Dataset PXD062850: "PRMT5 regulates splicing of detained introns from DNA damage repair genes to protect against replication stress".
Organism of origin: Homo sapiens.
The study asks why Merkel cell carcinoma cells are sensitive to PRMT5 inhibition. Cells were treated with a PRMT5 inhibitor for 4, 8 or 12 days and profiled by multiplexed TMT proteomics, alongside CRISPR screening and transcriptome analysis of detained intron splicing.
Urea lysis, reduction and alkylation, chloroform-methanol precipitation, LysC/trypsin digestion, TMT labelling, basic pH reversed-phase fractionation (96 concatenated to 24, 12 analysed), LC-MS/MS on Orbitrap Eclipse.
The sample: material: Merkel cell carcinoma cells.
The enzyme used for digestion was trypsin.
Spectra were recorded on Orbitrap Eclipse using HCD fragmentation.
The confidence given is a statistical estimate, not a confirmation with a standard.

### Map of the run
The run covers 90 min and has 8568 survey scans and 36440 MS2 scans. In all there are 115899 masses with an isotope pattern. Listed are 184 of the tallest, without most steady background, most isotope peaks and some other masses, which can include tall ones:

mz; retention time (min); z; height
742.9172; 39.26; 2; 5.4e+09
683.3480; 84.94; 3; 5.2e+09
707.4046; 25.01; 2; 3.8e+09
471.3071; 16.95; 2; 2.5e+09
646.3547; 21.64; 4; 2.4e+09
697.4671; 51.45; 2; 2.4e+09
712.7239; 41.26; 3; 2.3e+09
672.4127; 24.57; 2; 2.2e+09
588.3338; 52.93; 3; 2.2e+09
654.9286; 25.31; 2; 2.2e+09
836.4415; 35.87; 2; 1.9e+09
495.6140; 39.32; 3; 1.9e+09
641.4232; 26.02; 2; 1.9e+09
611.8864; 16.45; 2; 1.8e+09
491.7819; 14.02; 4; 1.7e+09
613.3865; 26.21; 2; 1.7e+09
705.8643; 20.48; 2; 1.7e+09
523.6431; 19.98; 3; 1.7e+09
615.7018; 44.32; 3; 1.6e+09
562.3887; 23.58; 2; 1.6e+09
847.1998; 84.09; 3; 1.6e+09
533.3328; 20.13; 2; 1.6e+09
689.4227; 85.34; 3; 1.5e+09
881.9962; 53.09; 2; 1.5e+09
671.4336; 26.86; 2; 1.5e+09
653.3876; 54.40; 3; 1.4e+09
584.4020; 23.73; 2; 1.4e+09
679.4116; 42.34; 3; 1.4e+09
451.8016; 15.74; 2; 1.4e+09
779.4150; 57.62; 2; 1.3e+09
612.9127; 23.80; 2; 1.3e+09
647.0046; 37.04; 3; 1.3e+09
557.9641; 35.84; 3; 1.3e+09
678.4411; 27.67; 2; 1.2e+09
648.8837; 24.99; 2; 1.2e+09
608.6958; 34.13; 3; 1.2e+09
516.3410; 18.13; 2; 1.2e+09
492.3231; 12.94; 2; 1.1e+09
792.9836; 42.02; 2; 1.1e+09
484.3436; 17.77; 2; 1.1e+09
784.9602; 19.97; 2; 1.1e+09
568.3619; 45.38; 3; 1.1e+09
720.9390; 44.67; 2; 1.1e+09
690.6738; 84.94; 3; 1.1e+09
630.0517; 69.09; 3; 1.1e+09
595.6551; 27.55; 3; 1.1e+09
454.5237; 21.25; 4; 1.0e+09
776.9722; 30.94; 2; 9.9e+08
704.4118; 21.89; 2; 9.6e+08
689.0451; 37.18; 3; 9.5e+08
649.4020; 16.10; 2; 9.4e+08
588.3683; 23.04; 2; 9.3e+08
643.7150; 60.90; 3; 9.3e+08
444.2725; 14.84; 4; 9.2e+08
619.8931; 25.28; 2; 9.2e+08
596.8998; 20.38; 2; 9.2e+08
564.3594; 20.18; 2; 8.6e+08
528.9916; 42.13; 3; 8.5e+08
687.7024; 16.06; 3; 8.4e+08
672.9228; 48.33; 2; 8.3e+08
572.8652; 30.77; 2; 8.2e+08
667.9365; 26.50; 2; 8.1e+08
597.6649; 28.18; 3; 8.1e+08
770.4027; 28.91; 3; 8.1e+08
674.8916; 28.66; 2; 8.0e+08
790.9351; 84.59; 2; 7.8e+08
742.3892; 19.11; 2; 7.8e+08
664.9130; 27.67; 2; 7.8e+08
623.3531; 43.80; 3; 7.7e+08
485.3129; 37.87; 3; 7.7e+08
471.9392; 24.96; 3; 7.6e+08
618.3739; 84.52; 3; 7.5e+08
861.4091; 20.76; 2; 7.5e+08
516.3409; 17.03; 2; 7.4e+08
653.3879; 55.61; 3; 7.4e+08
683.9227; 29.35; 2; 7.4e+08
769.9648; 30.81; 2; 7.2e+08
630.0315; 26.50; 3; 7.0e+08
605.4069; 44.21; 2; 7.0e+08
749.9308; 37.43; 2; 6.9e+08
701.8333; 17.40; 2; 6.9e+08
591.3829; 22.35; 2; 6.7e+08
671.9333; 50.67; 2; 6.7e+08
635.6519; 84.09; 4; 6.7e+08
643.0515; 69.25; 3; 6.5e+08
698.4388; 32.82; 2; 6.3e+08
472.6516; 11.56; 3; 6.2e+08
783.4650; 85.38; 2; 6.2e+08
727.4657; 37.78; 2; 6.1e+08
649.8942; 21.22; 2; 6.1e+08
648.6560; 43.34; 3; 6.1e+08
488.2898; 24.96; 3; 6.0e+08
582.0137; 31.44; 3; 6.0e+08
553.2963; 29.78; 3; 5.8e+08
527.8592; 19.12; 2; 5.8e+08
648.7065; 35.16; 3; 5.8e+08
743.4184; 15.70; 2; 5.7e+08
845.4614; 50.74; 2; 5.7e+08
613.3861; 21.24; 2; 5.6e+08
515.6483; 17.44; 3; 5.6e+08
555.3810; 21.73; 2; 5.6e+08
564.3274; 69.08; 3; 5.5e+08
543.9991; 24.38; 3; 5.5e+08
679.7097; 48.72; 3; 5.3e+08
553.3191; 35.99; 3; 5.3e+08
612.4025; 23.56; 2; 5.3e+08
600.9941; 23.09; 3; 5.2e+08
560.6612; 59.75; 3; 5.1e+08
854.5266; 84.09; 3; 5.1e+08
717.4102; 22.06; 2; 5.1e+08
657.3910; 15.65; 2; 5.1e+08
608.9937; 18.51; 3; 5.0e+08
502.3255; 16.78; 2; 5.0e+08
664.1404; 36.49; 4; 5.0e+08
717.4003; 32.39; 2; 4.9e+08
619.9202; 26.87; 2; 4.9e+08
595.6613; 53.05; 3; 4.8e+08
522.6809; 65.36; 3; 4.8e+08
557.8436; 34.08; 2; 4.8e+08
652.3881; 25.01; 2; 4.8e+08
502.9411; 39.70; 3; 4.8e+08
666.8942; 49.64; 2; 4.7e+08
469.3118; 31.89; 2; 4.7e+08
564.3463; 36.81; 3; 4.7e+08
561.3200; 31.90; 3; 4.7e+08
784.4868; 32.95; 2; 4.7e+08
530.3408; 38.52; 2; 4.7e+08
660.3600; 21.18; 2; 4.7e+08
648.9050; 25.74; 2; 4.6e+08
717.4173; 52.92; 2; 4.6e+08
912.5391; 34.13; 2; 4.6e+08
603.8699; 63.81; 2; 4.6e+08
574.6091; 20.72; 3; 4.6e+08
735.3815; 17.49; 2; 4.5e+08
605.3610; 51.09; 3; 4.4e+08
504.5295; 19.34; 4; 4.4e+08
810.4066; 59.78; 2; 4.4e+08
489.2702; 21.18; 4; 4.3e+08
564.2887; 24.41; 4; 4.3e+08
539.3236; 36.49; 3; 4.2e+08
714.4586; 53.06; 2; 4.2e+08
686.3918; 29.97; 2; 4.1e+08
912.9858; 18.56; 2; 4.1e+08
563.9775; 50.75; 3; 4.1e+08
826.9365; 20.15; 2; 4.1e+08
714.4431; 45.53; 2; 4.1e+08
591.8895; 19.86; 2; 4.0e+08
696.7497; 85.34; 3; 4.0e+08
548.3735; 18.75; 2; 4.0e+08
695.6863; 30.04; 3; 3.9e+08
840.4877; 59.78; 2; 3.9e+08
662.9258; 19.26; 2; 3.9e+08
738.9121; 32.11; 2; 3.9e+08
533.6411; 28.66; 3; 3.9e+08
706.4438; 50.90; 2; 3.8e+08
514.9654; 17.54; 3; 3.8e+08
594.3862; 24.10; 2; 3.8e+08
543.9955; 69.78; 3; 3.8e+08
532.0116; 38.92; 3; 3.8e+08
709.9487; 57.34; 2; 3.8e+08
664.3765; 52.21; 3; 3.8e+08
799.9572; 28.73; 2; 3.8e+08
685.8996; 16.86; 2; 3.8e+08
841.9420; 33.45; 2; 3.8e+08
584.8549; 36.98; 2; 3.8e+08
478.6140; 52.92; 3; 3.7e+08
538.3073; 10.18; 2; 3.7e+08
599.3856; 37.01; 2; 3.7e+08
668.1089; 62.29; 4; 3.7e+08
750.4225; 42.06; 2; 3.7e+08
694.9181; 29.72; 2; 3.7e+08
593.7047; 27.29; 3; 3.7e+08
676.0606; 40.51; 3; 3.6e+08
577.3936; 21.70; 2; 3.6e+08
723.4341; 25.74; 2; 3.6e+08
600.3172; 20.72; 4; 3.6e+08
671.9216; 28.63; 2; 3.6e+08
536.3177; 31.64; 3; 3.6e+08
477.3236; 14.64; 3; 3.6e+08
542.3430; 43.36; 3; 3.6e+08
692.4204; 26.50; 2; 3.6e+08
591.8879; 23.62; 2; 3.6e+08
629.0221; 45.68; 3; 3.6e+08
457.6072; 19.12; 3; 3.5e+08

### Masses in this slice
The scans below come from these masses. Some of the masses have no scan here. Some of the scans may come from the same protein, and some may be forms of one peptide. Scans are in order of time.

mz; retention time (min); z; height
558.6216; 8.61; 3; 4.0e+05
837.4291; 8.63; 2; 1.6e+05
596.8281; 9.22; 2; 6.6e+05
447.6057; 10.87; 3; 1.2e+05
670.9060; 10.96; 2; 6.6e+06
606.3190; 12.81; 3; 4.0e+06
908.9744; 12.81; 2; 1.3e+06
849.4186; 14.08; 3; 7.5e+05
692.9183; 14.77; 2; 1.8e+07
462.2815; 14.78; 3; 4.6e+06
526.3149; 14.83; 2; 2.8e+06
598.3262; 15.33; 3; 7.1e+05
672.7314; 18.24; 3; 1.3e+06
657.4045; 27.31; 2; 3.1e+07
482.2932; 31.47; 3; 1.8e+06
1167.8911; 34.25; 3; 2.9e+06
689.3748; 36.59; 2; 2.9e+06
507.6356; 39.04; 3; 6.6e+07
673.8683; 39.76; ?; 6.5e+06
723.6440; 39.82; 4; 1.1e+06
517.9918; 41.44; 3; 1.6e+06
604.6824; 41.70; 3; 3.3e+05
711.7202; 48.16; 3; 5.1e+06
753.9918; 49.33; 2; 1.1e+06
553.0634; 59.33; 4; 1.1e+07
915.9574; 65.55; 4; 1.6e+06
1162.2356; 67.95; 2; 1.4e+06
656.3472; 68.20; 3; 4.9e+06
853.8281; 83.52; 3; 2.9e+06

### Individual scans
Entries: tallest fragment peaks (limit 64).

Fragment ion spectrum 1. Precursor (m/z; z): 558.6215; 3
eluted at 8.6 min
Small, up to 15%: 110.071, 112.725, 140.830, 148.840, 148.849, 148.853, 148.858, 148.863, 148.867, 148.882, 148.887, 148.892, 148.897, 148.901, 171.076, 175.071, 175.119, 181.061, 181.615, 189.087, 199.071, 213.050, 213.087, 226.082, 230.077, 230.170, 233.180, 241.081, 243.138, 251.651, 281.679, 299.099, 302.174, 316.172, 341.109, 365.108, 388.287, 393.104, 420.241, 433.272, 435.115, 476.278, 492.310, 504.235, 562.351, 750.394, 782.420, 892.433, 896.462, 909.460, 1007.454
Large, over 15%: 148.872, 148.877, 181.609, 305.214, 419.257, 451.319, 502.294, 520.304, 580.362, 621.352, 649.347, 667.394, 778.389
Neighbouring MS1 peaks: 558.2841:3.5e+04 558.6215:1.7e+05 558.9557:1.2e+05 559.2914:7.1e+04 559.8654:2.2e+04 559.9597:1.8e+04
Top candidate: (tmtpro)-NTEENDSEK(tmtpro) (99%)
Fragment ions:
y1	451.319
y2	580.362
y3	667.394
y4	782.420
y5	896.462
b1	419.257
b2	520.304
b3	649.347
b4	778.389
b5	892.433
b6	1007.454
y2-18	562.351
y2-18^2+	281.679
b2-18	502.294
a2	492.310
a3	621.352
a4	750.394
int. ND	230.077
cleaved tag	305.214

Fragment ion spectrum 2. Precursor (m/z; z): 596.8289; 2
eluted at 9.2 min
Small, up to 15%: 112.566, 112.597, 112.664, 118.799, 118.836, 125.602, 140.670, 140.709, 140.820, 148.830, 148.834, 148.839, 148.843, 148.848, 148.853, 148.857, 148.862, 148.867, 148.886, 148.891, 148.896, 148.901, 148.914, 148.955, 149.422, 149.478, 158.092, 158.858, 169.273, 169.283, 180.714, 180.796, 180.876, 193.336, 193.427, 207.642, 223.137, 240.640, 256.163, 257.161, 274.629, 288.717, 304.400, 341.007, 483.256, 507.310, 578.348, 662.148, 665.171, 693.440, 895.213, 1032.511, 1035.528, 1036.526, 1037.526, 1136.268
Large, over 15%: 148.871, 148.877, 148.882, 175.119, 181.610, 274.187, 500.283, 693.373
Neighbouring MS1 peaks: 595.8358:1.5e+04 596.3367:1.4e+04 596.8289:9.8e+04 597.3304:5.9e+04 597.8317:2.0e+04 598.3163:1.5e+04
Top candidate: (tmtpro)-TTADPEVR (65%)
Fragment ions:
y1	175.119
y2	274.187
y4	500.283
b2	507.310
b3	578.348
b4	693.373
y1-17	158.092
y2-17	257.161
y4-17	483.256

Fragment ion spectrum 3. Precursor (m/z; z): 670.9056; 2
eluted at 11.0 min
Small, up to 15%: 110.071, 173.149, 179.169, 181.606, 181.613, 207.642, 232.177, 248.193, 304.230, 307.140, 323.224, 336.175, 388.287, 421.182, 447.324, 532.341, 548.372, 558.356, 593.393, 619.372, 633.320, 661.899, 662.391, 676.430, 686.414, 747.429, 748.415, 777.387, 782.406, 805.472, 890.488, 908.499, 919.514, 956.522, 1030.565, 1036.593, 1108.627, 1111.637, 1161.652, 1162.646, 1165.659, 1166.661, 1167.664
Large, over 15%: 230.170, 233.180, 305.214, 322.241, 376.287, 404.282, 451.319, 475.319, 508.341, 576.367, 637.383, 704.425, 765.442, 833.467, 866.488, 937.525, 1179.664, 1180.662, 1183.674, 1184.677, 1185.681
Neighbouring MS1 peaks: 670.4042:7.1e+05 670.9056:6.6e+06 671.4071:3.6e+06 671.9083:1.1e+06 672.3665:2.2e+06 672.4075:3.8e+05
Top candidate: (tmtpro)-VATQEGK(tmtpro) (99%)
Fragment ions:
y1	451.319
y2	508.341
y3	637.383
y4	765.442
y5	866.488
y6	937.525
b1	404.282
b2	475.319
b3	576.367
b4	704.425
b5	833.467
b6	890.488
y3-18	619.372
y4-18	747.429
y4-17	748.415
y6-18	919.514
b3-18	558.356
b4-18	686.414
a1	376.287
a2	447.324
a3	548.372
a4	676.430
a5	805.472
p-18^2+	661.899
p-17^2+	662.391
cleaved tag	305.214

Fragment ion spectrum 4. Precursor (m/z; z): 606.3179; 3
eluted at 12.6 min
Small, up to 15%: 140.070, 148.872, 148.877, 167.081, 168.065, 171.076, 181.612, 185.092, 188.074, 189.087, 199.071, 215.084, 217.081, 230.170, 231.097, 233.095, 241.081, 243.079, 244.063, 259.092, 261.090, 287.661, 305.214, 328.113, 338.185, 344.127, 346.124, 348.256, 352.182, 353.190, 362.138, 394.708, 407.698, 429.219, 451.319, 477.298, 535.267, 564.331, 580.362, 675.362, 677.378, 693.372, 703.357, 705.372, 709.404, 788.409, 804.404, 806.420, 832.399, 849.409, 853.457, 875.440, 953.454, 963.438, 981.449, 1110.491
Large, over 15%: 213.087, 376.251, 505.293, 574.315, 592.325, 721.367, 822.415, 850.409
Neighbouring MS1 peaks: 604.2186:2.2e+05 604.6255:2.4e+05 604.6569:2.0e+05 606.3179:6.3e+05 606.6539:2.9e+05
Top candidate: (tmtpro)-DDAVTSAGSEEK(tmtpro) (90%)
Fragment ions:
y1	451.319
y2	580.362
y3	709.404
y5	853.457
b2	535.267
b4	705.372
b5	806.420
b5-18	788.409
b6-18	875.440
a4	677.378
cleaved tag	305.214

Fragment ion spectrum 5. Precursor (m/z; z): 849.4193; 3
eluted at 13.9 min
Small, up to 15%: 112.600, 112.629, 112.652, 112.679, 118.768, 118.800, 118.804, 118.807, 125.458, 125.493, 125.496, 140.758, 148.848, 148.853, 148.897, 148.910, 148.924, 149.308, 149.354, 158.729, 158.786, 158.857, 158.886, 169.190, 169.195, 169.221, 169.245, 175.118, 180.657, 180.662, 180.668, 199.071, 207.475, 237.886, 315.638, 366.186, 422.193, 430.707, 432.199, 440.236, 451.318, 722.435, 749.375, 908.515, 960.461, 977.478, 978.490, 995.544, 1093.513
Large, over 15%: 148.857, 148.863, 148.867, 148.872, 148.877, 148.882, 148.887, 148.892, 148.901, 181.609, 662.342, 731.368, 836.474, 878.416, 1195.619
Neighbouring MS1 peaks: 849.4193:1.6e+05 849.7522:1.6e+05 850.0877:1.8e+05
Top candidate: (tmtpro)-NENSEVDTSAGSGSAPSVLHQR (90%)
Fragment ions:
y1	175.118
y3	440.236
y7	836.474
y12	1195.619
b3	662.342
b4	749.375
b5	878.416
b6	977.478
b4-18	731.368
b6-17	960.461

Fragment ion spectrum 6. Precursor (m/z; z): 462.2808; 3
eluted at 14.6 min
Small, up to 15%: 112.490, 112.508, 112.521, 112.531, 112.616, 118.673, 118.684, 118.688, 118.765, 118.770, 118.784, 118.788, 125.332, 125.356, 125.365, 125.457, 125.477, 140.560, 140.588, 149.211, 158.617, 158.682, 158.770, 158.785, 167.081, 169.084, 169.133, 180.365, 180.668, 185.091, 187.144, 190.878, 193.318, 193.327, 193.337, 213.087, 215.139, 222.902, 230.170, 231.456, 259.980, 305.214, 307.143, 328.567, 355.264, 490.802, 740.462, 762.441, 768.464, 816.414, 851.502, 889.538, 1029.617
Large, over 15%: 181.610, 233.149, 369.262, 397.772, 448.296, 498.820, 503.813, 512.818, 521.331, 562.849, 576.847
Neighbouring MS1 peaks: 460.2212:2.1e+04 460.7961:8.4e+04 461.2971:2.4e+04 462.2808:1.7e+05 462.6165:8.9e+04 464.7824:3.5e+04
Top candidate: (tmtpro)-K(tmtpro)GETQTL (90%)
Fragment ions:
y2	233.149
b1^2+	369.262
b2^2+	397.772
b4^2+	512.818
b5^2+	576.847
y2-18	215.139
b4-18^2+	503.813
cleaved tag	305.214

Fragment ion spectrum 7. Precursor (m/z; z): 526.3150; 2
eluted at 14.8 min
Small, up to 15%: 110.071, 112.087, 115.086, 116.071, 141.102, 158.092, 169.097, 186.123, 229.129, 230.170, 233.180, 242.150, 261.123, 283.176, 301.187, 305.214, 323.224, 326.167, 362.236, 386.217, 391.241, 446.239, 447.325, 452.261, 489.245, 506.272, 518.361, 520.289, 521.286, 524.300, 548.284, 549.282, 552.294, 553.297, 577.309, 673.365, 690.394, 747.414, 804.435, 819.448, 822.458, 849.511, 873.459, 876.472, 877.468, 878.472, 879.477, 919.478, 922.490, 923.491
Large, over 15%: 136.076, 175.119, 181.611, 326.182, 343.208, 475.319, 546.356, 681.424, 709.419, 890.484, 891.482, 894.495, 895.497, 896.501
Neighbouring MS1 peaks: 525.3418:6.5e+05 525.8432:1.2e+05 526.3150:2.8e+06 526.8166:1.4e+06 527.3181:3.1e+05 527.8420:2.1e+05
Top candidate: (tmtpro)-GLAYPAR (98%)
Fragment ions:
y1	175.119
y3	343.208
y4	506.272
y5	577.309
y6	690.394
b1	362.236
b2	475.319
b3	546.356
b4	709.419
y1-17	158.092
y2-17	229.129
y3-17	326.182
y4-17	489.245
y6-17	673.365
a2	447.325
a3	518.361
a4	681.424
Imm-R-17	112.087
Imm-Y	136.076
cleaved tag	305.214

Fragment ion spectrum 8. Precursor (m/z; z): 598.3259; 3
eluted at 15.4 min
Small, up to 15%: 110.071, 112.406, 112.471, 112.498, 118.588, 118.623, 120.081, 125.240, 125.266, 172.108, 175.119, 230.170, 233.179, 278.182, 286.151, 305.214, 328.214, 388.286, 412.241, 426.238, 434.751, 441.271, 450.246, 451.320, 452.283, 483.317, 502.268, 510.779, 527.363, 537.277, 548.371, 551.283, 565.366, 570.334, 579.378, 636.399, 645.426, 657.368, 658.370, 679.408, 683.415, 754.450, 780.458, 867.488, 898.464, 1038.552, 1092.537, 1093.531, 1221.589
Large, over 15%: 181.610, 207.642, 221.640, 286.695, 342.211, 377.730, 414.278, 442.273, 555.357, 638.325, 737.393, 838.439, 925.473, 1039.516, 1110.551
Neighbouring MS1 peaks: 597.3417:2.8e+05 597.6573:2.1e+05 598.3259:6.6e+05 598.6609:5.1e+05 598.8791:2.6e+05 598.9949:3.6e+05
Top candidate: (tmtpro)-HLQANSTVTSFQR (99%)
Fragment ions:
y1	175.119
y3	450.246
y4	537.277
y5	638.325
y6	737.393
y7	838.439
y8	925.473
y9	1039.516
y10	1110.551
b1	442.273
b1^2+	221.640
b2	555.357
b2^2+	278.182
b3	683.415
b3^2+	342.211
b4	754.450
b4^2+	377.730
b5^2+	434.751
y2-17	286.151
y10-18	1092.537
y10-17	1093.531
y11-17	1221.589
b5-17^2+	426.238
a1	414.278
a2	527.363
Imm-H	110.071
Imm-F	120.081
cleaved tag	305.214

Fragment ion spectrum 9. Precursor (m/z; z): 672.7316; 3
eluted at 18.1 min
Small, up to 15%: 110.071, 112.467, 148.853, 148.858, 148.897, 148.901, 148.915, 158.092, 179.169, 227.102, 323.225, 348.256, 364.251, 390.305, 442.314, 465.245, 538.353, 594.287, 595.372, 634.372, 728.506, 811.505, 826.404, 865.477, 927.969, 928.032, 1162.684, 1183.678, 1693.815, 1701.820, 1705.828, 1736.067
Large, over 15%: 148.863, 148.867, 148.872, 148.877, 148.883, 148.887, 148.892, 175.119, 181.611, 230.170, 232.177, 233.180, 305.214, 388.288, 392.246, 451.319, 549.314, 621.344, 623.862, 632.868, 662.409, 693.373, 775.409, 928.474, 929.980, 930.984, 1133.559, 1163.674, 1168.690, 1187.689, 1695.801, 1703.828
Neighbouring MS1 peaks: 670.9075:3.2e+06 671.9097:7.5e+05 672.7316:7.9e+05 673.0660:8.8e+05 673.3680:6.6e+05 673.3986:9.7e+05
Top candidate: (tmtpro)-SVSDPVEDK(tmtpro)K(tmtpro) (55%)
Fragment ions:
y1	451.319
y2^2+	442.314
y6^2+	662.409
b1	392.246
b4	693.373
b8	1133.559
a1	364.251
cleaved tag	305.214

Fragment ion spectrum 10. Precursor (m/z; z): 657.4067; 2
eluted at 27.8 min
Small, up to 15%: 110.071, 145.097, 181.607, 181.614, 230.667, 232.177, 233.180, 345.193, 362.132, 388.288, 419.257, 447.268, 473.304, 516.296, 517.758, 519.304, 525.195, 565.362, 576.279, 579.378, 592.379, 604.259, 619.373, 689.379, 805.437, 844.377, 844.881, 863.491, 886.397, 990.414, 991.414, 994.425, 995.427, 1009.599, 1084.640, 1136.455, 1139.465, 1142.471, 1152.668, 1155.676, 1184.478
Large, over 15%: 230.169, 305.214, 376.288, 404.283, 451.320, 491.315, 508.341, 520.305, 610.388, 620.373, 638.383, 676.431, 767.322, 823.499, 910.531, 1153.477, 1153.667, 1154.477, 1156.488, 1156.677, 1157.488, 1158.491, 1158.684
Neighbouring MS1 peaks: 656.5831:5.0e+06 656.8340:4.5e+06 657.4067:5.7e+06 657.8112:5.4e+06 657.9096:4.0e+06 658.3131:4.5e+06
Top candidate: (tmtpro)-VSFPAGK(tmtpro) (99%)
Fragment ions:
y1	451.320
y2	508.341
y3	579.378
y4	676.431
y5	823.499
y6	910.531
b1	404.283
b2	491.315
b3	638.383
b6	863.491
b2-18	473.304
b3-18	620.373
a1	376.288
a3	610.388
cleaved tag	305.214

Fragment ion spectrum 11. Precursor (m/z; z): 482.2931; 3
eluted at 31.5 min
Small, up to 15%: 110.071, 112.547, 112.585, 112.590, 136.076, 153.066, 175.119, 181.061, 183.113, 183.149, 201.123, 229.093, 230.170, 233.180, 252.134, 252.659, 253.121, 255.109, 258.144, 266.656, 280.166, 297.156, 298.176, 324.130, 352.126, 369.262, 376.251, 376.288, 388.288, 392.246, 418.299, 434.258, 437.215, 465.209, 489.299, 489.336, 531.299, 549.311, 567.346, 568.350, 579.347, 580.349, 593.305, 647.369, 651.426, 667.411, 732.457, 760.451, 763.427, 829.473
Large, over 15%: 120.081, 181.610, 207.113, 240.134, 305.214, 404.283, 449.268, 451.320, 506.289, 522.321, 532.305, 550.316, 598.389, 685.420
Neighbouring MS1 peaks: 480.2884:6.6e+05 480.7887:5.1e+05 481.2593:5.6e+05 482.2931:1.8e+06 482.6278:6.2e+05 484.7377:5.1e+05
Top candidate: (tmtpro)-SGTPLSFK(tmtpro) (98%)
Fragment ions:
y1	451.320
y2	598.389
y3	685.420
b1	392.246
b2	449.268
b3	550.316
b4	647.369
b5	760.451
y3-18	667.411
b3-18	532.305
b6-18	829.473
a3	522.321
a5	732.457
int. LS-18	183.113
int. LS	201.123
int. PLS-18	280.166
int. PLS	298.176
Imm-F	120.081
cleaved tag	305.214

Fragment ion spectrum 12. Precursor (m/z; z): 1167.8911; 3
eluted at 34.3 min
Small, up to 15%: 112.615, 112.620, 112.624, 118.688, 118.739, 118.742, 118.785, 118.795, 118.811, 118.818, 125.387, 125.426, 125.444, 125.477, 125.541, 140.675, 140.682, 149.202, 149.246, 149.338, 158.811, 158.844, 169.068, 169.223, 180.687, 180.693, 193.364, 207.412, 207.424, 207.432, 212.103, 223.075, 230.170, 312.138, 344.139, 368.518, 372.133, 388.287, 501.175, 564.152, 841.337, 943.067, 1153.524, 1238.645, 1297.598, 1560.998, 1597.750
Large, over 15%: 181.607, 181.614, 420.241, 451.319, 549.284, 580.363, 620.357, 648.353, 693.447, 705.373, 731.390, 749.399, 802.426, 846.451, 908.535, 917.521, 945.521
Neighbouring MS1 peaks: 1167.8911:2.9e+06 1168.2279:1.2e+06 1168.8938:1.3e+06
Top candidate: (tmtpro)-DEVTPVPGGC(cam)EGPMTSAASDQSDSQLEK(tmtpro) via the M+1 peak (85%)
Fragment ions:
y1	451.319
y2	580.363
y3	693.447
y5	908.535
y8	1238.645
b1	420.241
b2	549.284
b3	648.353
b4	749.399
b5	846.451
b6	945.521
b4-18	731.390
a3	620.357
a6	917.521
int. PGG	212.103
int. PGGC(cam)	372.133
int. PGGC(cam)E	501.175

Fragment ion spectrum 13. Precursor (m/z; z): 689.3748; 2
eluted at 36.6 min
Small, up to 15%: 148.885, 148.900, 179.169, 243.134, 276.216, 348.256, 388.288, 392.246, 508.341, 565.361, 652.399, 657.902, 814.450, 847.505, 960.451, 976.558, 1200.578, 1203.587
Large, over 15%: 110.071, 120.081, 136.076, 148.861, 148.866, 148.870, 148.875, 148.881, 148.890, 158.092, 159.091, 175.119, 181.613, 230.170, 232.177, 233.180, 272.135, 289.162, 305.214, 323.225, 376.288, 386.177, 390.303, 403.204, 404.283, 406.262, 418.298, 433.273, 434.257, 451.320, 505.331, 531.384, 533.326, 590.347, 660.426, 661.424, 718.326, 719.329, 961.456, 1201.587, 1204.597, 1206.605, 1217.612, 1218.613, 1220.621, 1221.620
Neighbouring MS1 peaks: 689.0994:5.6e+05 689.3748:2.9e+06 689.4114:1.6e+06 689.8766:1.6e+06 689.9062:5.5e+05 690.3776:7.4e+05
Top candidate: (tmtpro)-LLEWENNR (80%); else (tmtpro)-LIEWENNR (20%)
Mass alone cannot separate the I and L versions.
Fragment ions (top candidate):
y1	175.119
y2	289.162
y3	403.204
y5	718.326
y7	960.451
b1	418.298
b2	531.384
b3	660.426
y1-17	158.092
y2-17	272.135
y3-17	386.177
a1	390.303
Imm-W	159.091
cleaved tag	305.214

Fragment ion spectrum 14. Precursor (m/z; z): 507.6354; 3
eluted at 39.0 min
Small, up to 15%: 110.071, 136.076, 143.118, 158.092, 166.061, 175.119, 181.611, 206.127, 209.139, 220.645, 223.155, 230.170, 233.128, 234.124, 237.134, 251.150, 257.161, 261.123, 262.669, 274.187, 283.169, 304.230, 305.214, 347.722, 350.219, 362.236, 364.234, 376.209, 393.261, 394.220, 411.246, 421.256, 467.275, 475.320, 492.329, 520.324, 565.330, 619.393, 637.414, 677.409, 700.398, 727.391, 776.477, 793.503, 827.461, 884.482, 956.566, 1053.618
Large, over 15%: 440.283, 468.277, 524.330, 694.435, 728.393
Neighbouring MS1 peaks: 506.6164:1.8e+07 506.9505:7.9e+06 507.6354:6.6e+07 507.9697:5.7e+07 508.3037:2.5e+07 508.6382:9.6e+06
Top candidate: (tmtpro)-YPYVGILHVR (99%)
Fragment ions:
y1	175.119
y2	274.187
y3	411.246
y3^2+	206.127
y4	524.330
y4^2+	262.669
y5	637.414
y6	694.435
y6^2+	347.722
y7	793.503
y8	956.566
y9	1053.618
b1	468.277
b2	565.330
b3	728.393
b4	827.461
b5	884.482
y1-17	158.092
y2-17	257.161
y3-17	394.220
y6-17	677.409
y7-17	776.477
a1	440.283
a3	700.398
int. HV-28	209.139
int. LH-28	223.155
int. PY-28	233.128
int. HV	237.134
int. LH	251.150
int. PY	261.123
int. LHV	350.219
int. ILH	364.234
int. GILH	421.256
Imm-H	110.071
Imm-Y	136.076
cleaved tag	305.214

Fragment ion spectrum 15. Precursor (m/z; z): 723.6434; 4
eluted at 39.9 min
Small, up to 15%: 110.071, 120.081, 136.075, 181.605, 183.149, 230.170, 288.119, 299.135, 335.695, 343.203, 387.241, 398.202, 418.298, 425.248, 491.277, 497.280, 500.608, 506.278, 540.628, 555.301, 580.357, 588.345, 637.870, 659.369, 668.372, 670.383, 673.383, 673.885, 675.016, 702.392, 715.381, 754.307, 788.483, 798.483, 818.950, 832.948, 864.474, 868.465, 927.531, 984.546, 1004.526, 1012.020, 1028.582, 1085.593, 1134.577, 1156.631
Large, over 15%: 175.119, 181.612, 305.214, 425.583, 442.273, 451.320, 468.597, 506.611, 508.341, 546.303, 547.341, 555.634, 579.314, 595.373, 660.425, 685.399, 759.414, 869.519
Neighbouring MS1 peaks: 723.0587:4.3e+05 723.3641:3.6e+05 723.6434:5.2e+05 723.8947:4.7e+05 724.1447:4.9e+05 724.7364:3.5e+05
Top candidate: (tmtpro)-HLDGK(tmtpro)DENFAATDAIPSNVLR (99%)
Fragment ions:
y1	175.119
y5	588.345
y6	685.399
y6^2+	343.203
y7	798.483
y8	869.519
y9	984.546
y10	1085.593
y11	1156.631
b1	442.273
b3	670.383
b3^2+	335.695
b5^2+	580.357
b5^3+	387.241
b6^2+	637.870
b6^3+	425.583
b7^2+	702.392
b7^3+	468.597
b8^2+	759.414
b8^3+	506.611
b9^2+	832.948
b9^3+	555.634
b10^2+	868.465
b10^3+	579.314
b13^2+	1012.020
b13^3+	675.016
y6-17	668.372
int. ATD	288.119
int. PSN	299.135
int. PSNV	398.202
Imm-H	110.071
Imm-F	120.081
cleaved tag	305.214

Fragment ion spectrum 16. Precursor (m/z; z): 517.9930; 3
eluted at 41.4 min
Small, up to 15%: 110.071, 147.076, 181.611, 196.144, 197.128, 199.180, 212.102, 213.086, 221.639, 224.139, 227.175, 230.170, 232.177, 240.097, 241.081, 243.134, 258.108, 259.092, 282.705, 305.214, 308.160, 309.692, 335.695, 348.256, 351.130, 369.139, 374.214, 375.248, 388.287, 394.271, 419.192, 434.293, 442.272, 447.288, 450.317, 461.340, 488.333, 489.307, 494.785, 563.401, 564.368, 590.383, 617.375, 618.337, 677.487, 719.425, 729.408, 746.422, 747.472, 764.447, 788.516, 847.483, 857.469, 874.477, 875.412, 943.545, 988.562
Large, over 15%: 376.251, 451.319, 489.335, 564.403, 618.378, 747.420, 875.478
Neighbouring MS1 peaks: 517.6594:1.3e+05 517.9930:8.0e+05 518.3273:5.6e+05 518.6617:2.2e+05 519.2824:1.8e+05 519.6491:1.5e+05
Top candidate: (tmtpro)-ALEEQLLK(tmtpro) (99%)
Fragment ions:
y1	451.319
y2	564.403
y2^2+	282.705
y3	677.487
b1	376.251
b2	489.335
b3	618.378
b4	747.420
b5	875.478
b6	988.562
y1-17	434.293
y4-17	788.516
b4-18	729.408
b5-18	857.469
a1	348.256
a2	461.340
a3	590.383
a4	719.425
a5	847.483
int. LL-28	199.180
int. LL	227.175
int. EQ-18	240.097
int. EE-18	241.081
int. LE	243.134
int. EQ	258.108
int. EE	259.092
cleaved tag	305.214

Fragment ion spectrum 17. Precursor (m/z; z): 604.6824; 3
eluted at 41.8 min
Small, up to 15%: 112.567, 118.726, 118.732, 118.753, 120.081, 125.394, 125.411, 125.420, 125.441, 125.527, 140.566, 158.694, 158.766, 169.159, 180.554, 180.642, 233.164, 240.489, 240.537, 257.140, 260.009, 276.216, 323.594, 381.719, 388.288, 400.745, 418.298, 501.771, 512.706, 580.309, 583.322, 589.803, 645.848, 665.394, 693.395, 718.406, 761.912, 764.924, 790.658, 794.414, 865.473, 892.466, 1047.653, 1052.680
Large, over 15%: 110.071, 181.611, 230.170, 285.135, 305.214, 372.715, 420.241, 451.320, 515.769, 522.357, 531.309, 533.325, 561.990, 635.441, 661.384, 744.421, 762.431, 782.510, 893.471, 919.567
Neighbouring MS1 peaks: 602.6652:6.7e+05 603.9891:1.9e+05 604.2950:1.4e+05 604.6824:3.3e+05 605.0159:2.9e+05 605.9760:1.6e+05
Top candidate: (tmtpro)-DLQTMHFLAK(tmtpro) (99%)
Fragment ions:
y1	451.320
y2	522.357
y3	635.441
y4	782.510
y5	919.567
b1	420.241
b2	533.325
b3	661.384
b4	762.431
b5	893.471
b6^2+	515.769
b8^2+	645.848
b4-18	744.421
a5	865.473
int. HF-28	257.140
int. HF	285.135
Imm-H	110.071
Imm-F	120.081
cleaved tag	305.214

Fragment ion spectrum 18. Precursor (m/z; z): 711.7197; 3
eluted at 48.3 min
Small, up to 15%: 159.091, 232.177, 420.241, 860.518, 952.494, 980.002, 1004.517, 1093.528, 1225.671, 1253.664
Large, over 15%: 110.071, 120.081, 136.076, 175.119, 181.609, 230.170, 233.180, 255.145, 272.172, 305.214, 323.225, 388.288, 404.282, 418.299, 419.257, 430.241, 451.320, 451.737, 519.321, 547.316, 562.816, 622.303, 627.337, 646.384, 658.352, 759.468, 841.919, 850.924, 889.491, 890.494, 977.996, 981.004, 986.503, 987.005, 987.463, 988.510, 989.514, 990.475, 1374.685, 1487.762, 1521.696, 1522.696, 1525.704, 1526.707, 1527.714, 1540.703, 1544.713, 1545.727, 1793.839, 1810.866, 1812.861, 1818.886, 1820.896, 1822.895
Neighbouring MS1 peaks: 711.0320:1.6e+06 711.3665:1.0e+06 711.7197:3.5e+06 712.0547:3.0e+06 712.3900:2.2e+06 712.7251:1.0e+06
Top candidate: (tmtpro)-NQVLTLEEWQDK(tmtpro) with a sodium ion in place of a proton (+21.982 Da); the site is not settled (90%)
Fragment ions:
y1	451.320
y8	1374.685
y9	1487.762
b1	419.257
b2	547.316
b3	646.384
b4	759.468
b5	860.518
b8	1253.664
a2	519.321
a8	1225.671
Imm-W	159.091
cleaved tag	305.214

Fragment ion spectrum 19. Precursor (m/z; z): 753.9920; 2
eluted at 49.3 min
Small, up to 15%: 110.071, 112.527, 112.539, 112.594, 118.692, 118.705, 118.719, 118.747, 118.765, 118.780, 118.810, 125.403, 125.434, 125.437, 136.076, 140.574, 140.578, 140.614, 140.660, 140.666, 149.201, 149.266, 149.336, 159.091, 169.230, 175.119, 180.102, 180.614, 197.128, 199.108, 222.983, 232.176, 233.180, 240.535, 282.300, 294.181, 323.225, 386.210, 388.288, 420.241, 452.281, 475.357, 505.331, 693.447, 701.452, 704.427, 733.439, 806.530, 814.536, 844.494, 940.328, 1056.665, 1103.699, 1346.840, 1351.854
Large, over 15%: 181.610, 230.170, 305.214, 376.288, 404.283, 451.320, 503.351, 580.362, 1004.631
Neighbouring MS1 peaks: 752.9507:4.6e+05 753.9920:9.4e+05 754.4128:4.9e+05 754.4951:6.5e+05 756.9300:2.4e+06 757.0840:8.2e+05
Top candidate: (tmtpro)-VVITPEIK(tmtpro) (60%); else (tmtpro)-VVITPIEK(tmtpro) (10%)
Two adjacent residues could be the other way round.
Fragment ions (top candidate):
y1	451.320
y3	693.447
y6	1004.631
y7	1103.699
b1	404.283
b2	503.351
b5	814.536
b7	1056.665
a1	376.288
a2	475.357
int. TP	199.108
cleaved tag	305.214

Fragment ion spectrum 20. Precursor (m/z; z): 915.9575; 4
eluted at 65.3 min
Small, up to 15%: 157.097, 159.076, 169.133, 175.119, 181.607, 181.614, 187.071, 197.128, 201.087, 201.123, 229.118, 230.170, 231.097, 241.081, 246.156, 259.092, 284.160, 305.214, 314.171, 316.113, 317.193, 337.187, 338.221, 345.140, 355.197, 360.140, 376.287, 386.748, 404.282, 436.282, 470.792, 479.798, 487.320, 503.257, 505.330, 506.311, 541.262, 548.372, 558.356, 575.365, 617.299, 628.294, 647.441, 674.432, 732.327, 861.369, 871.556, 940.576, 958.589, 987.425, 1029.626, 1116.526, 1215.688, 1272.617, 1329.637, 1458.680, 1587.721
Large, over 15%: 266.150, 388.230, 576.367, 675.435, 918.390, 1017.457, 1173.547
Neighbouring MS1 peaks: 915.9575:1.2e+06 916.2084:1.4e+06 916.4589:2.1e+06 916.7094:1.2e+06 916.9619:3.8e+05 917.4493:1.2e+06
Top candidate: (tmtpro)-VTAVPVSAADSTEELAEVEEGVGVVGEDNDAAAR (99%)
Fragment ions:
y1	175.119
y2	246.156
y3	317.193
y4	388.230
y5	503.257
y6	617.299
y7	732.327
y8	861.369
y9	918.390
y10	1017.457
y11	1116.526
y12	1173.547
y13	1272.617
y14	1329.637
y15	1458.680
y16	1587.721
b1	404.282
b2	505.330
b3	576.367
b4	675.435
b6	871.556
b7	958.589
b8	1029.626
b10	1215.688
y13-17^2+	628.294
b2-18	487.320
b3-18	558.356
b7-18	940.576
a1	376.287
a3	548.372
a4	647.441
int. GV	157.097
int. SA	159.076
int. VP-28	169.133
int. AD	187.071
int. VP	197.128
int. AE	201.087
int. EV-28	201.123
int. EV	229.118
int. TE	231.097
int. EE-18	241.081
int. EE	259.092
int. PVS-18	266.150
int. PVS	284.160
int. ELA	314.171
int. EEG	316.113
int. SAAD	345.140
int. PVSA	355.197
int. TEE	360.140
int. PVSAAD	541.262
cleaved tag	305.214

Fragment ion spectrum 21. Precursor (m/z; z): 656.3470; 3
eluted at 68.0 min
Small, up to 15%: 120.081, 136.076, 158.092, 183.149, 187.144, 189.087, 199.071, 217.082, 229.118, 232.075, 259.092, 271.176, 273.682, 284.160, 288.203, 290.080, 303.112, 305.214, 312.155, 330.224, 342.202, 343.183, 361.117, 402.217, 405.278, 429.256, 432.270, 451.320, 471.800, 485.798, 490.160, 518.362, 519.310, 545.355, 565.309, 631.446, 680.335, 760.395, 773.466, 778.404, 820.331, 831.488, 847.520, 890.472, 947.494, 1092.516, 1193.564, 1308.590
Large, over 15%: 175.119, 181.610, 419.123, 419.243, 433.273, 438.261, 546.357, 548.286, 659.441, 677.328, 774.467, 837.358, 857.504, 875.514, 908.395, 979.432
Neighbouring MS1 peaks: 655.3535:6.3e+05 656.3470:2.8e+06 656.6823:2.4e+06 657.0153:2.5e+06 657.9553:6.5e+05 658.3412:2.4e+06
Top candidate: (tmtpro)-QLLDTIAAC(cam)EEMLR (99%)
Fragment ions:
y1	175.119
y2	288.203
y3	419.243
y4	548.286
y5	677.328
y6	837.358
y7	908.395
y8	979.432
y9	1092.516
y10	1193.564
y11	1308.590
b1	433.273
b2	546.357
b3	659.441
b4	774.467
b5	875.514
y1-17	158.092
y2-17	271.176
y3-17	402.217
y6-17	820.331
b5-18	857.504
a1	405.278
a2	518.362
a3	631.446
a5	847.520
int. DT-28	189.087
int. DT-18	199.071
int. DT	217.082
int. LD	229.118
int. AC(cam)	232.075
int. EE	259.092
int. C(cam)E	290.080
int. AAC(cam)	303.112
int. LLD	342.202
int. AC(cam)E	361.117
int. C(cam)EE	419.123
int. AC(cam)EE	490.160
cleaved tag	305.214

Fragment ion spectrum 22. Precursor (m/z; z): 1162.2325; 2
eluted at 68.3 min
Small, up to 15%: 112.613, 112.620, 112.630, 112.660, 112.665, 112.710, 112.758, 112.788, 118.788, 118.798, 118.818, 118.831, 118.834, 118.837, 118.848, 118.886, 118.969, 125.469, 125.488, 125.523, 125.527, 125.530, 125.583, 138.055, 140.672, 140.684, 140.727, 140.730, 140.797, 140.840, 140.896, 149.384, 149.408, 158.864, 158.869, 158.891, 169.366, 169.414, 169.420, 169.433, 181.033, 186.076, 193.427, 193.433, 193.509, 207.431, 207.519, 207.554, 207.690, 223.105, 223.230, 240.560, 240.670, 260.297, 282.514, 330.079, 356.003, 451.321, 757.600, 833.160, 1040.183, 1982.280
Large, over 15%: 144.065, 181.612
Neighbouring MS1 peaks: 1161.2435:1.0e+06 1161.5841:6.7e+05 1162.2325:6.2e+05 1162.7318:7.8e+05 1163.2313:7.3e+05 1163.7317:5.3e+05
Top candidate: unidentified

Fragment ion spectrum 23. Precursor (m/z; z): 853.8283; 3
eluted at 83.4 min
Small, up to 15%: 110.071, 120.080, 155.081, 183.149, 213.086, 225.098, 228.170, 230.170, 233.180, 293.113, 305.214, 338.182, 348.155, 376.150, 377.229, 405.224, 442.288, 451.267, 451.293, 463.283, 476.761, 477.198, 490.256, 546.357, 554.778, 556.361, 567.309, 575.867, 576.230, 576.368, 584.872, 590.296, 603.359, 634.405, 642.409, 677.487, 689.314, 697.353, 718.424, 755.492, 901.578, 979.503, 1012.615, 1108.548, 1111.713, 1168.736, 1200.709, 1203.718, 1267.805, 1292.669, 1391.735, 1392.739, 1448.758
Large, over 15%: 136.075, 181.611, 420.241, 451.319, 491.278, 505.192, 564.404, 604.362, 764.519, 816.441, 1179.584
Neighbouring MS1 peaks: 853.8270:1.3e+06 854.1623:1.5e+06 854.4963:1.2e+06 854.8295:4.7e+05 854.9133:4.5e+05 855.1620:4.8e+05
Top candidate: (tmtpro)-DAIPDYEALVGPLHSLLK(tmtpro) (99%)
Fragment ions:
y1	451.319
y2	564.404
y3	677.487
y4	764.519
y5	901.578
y5^2+	451.293
y7	1111.713
y7^2+	556.361
y8	1168.736
y8^2+	584.872
y9	1267.805
y9^2+	634.405
b1	420.241
b2	491.278
b3	604.362
b5	816.441
b6	979.503
b7	1108.548
b8	1179.584
b9	1292.669
b10	1391.735
b11	1448.758
y5-18^2+	442.288
y8-18^2+	575.867
a2	463.283
a3	576.368
int. GP	155.081
int. PD	213.086
int. HS	225.098
int. YE	293.113
int. LHS	338.182
int. PDY	376.150
int. GPLH	405.224
int. LHSL	451.267
int. PDYE	505.192
int. PDYEA	576.230
int. PDYEAL	689.314
Imm-H	110.071
Imm-Y	136.075
cleaved tag	305.214
b10 isotope	1392.739

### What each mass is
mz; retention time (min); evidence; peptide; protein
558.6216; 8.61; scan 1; (tmtpro)-NTEENDSEK(tmtpro); BOD1L1
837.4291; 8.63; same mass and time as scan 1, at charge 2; (tmtpro)-NTEENDSEK(tmtpro); BOD1L1
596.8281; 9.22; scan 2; (tmtpro)-TTADPEVR (uncertain); NYNRIN, if the peptide is right
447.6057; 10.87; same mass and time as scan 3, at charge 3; (tmtpro)-VATQEGK(tmtpro); GGCT
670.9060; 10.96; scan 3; (tmtpro)-VATQEGK(tmtpro); GGCT
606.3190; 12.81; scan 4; (tmtpro)-DDAVTSAGSEEK(tmtpro); BOD1L1
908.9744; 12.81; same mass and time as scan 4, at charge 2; (tmtpro)-DDAVTSAGSEEK(tmtpro); BOD1L1
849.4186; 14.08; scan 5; (tmtpro)-NENSEVDTSAGSGSAPSVLHQR; BOD1L1
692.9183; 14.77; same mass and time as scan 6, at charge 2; (tmtpro)-K(tmtpro)GETQTL; GGCT
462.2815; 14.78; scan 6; (tmtpro)-K(tmtpro)GETQTL; GGCT
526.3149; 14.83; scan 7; (tmtpro)-GLAYPAR; LEMD2
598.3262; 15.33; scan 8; (tmtpro)-HLQANSTVTSFQR; NYNRIN
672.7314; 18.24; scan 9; (tmtpro)-SVSDPVEDK(tmtpro)K(tmtpro) (uncertain); BOD1L1, if the peptide is right
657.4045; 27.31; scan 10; (tmtpro)-VSFPAGK(tmtpro); PLBD2
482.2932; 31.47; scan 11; (tmtpro)-SGTPLSFK(tmtpro); NYNRIN
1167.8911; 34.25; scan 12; (tmtpro)-DEVTPVPGGC(cam)EGPMTSAASDQSDSQLEK(tmtpro) via the M+1 peak; BOD1L1
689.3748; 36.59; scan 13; (tmtpro)-LLEWENNR (I or L uncertain); CHIC2 (or a close relative)
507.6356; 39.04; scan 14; (tmtpro)-YPYVGILHVR; LEMD2
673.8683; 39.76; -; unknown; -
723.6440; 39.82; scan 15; (tmtpro)-HLDGK(tmtpro)DENFAATDAIPSNVLR; MPHOSPH8
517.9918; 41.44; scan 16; (tmtpro)-ALEEQLLK(tmtpro); CHIC2
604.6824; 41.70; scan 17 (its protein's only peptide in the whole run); (tmtpro)-DLQTMHFLAK(tmtpro); CEP192 (rests on one peptide)
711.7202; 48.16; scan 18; (tmtpro)-NQVLTLEEWQDK(tmtpro) with a sodium ion in place of a proton (+21.982 Da); the site is not settled; TPMT
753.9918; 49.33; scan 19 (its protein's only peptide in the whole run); (tmtpro)-VVITPEIK(tmtpro) (uncertain); MYOM1, if the peptide is right (rests on one peptide)
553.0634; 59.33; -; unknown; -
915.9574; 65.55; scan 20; (tmtpro)-VTAVPVSAADSTEELAEVEEGVGVVGEDNDAAAR; MPHOSPH8
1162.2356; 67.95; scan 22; unknown; -
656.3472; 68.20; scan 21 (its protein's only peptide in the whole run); (tmtpro)-QLLDTIAAC(cam)EEMLR; C1orf122 (rests on one peptide)
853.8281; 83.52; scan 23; (tmtpro)-DAIPDYEALVGPLHSLLK(tmtpro); NYNRIN

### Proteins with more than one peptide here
- Scans 1, 4, 5 and 12: 4 peptides of Biorientation of chromosomes in cell division protein 1-like 1 (BOD1L1, Q8NFC6). These scans cover residues 946-954, 1477-1498, 1651-1662 and 1966-1993 of its 3051 residues. Scan 9 may belong here too.
- Scans 3 and 6: 2 peptides of Gamma-glutamylcyclotransferase (GGCT, O75223). These scans cover residues 112-118 and 182-188 of its 188 residues.
- Scans 7 and 14: 2 peptides of LEM domain-containing protein 2 (LEMD2, Q8NC56). These scans cover residues 119-125 and 436-445 of its 503 residues.
- Scans 8, 11 and 23: 3 peptides of Protein NYNRIN (NYNRIN, Q9P2P1). These scans cover residues 758-770, 1106-1123 and 1887-1894 of its 1898 residues. Scan 2 may belong here too.
- Scans 13 and 16: 2 peptides of Cysteine-rich hydrophobic domain-containing protein 2 (CHIC2, Q9UKJ5). These scans cover residues 17-24 and 118-125 of its 165 residues. 1 of the peptides could also come from a close relative.
- Scans 15 and 20: 2 peptides of M-phase phosphoprotein 8 (MPHOSPH8, Q99549). These scans cover residues 10-43 and 551-571 of its 860 residues.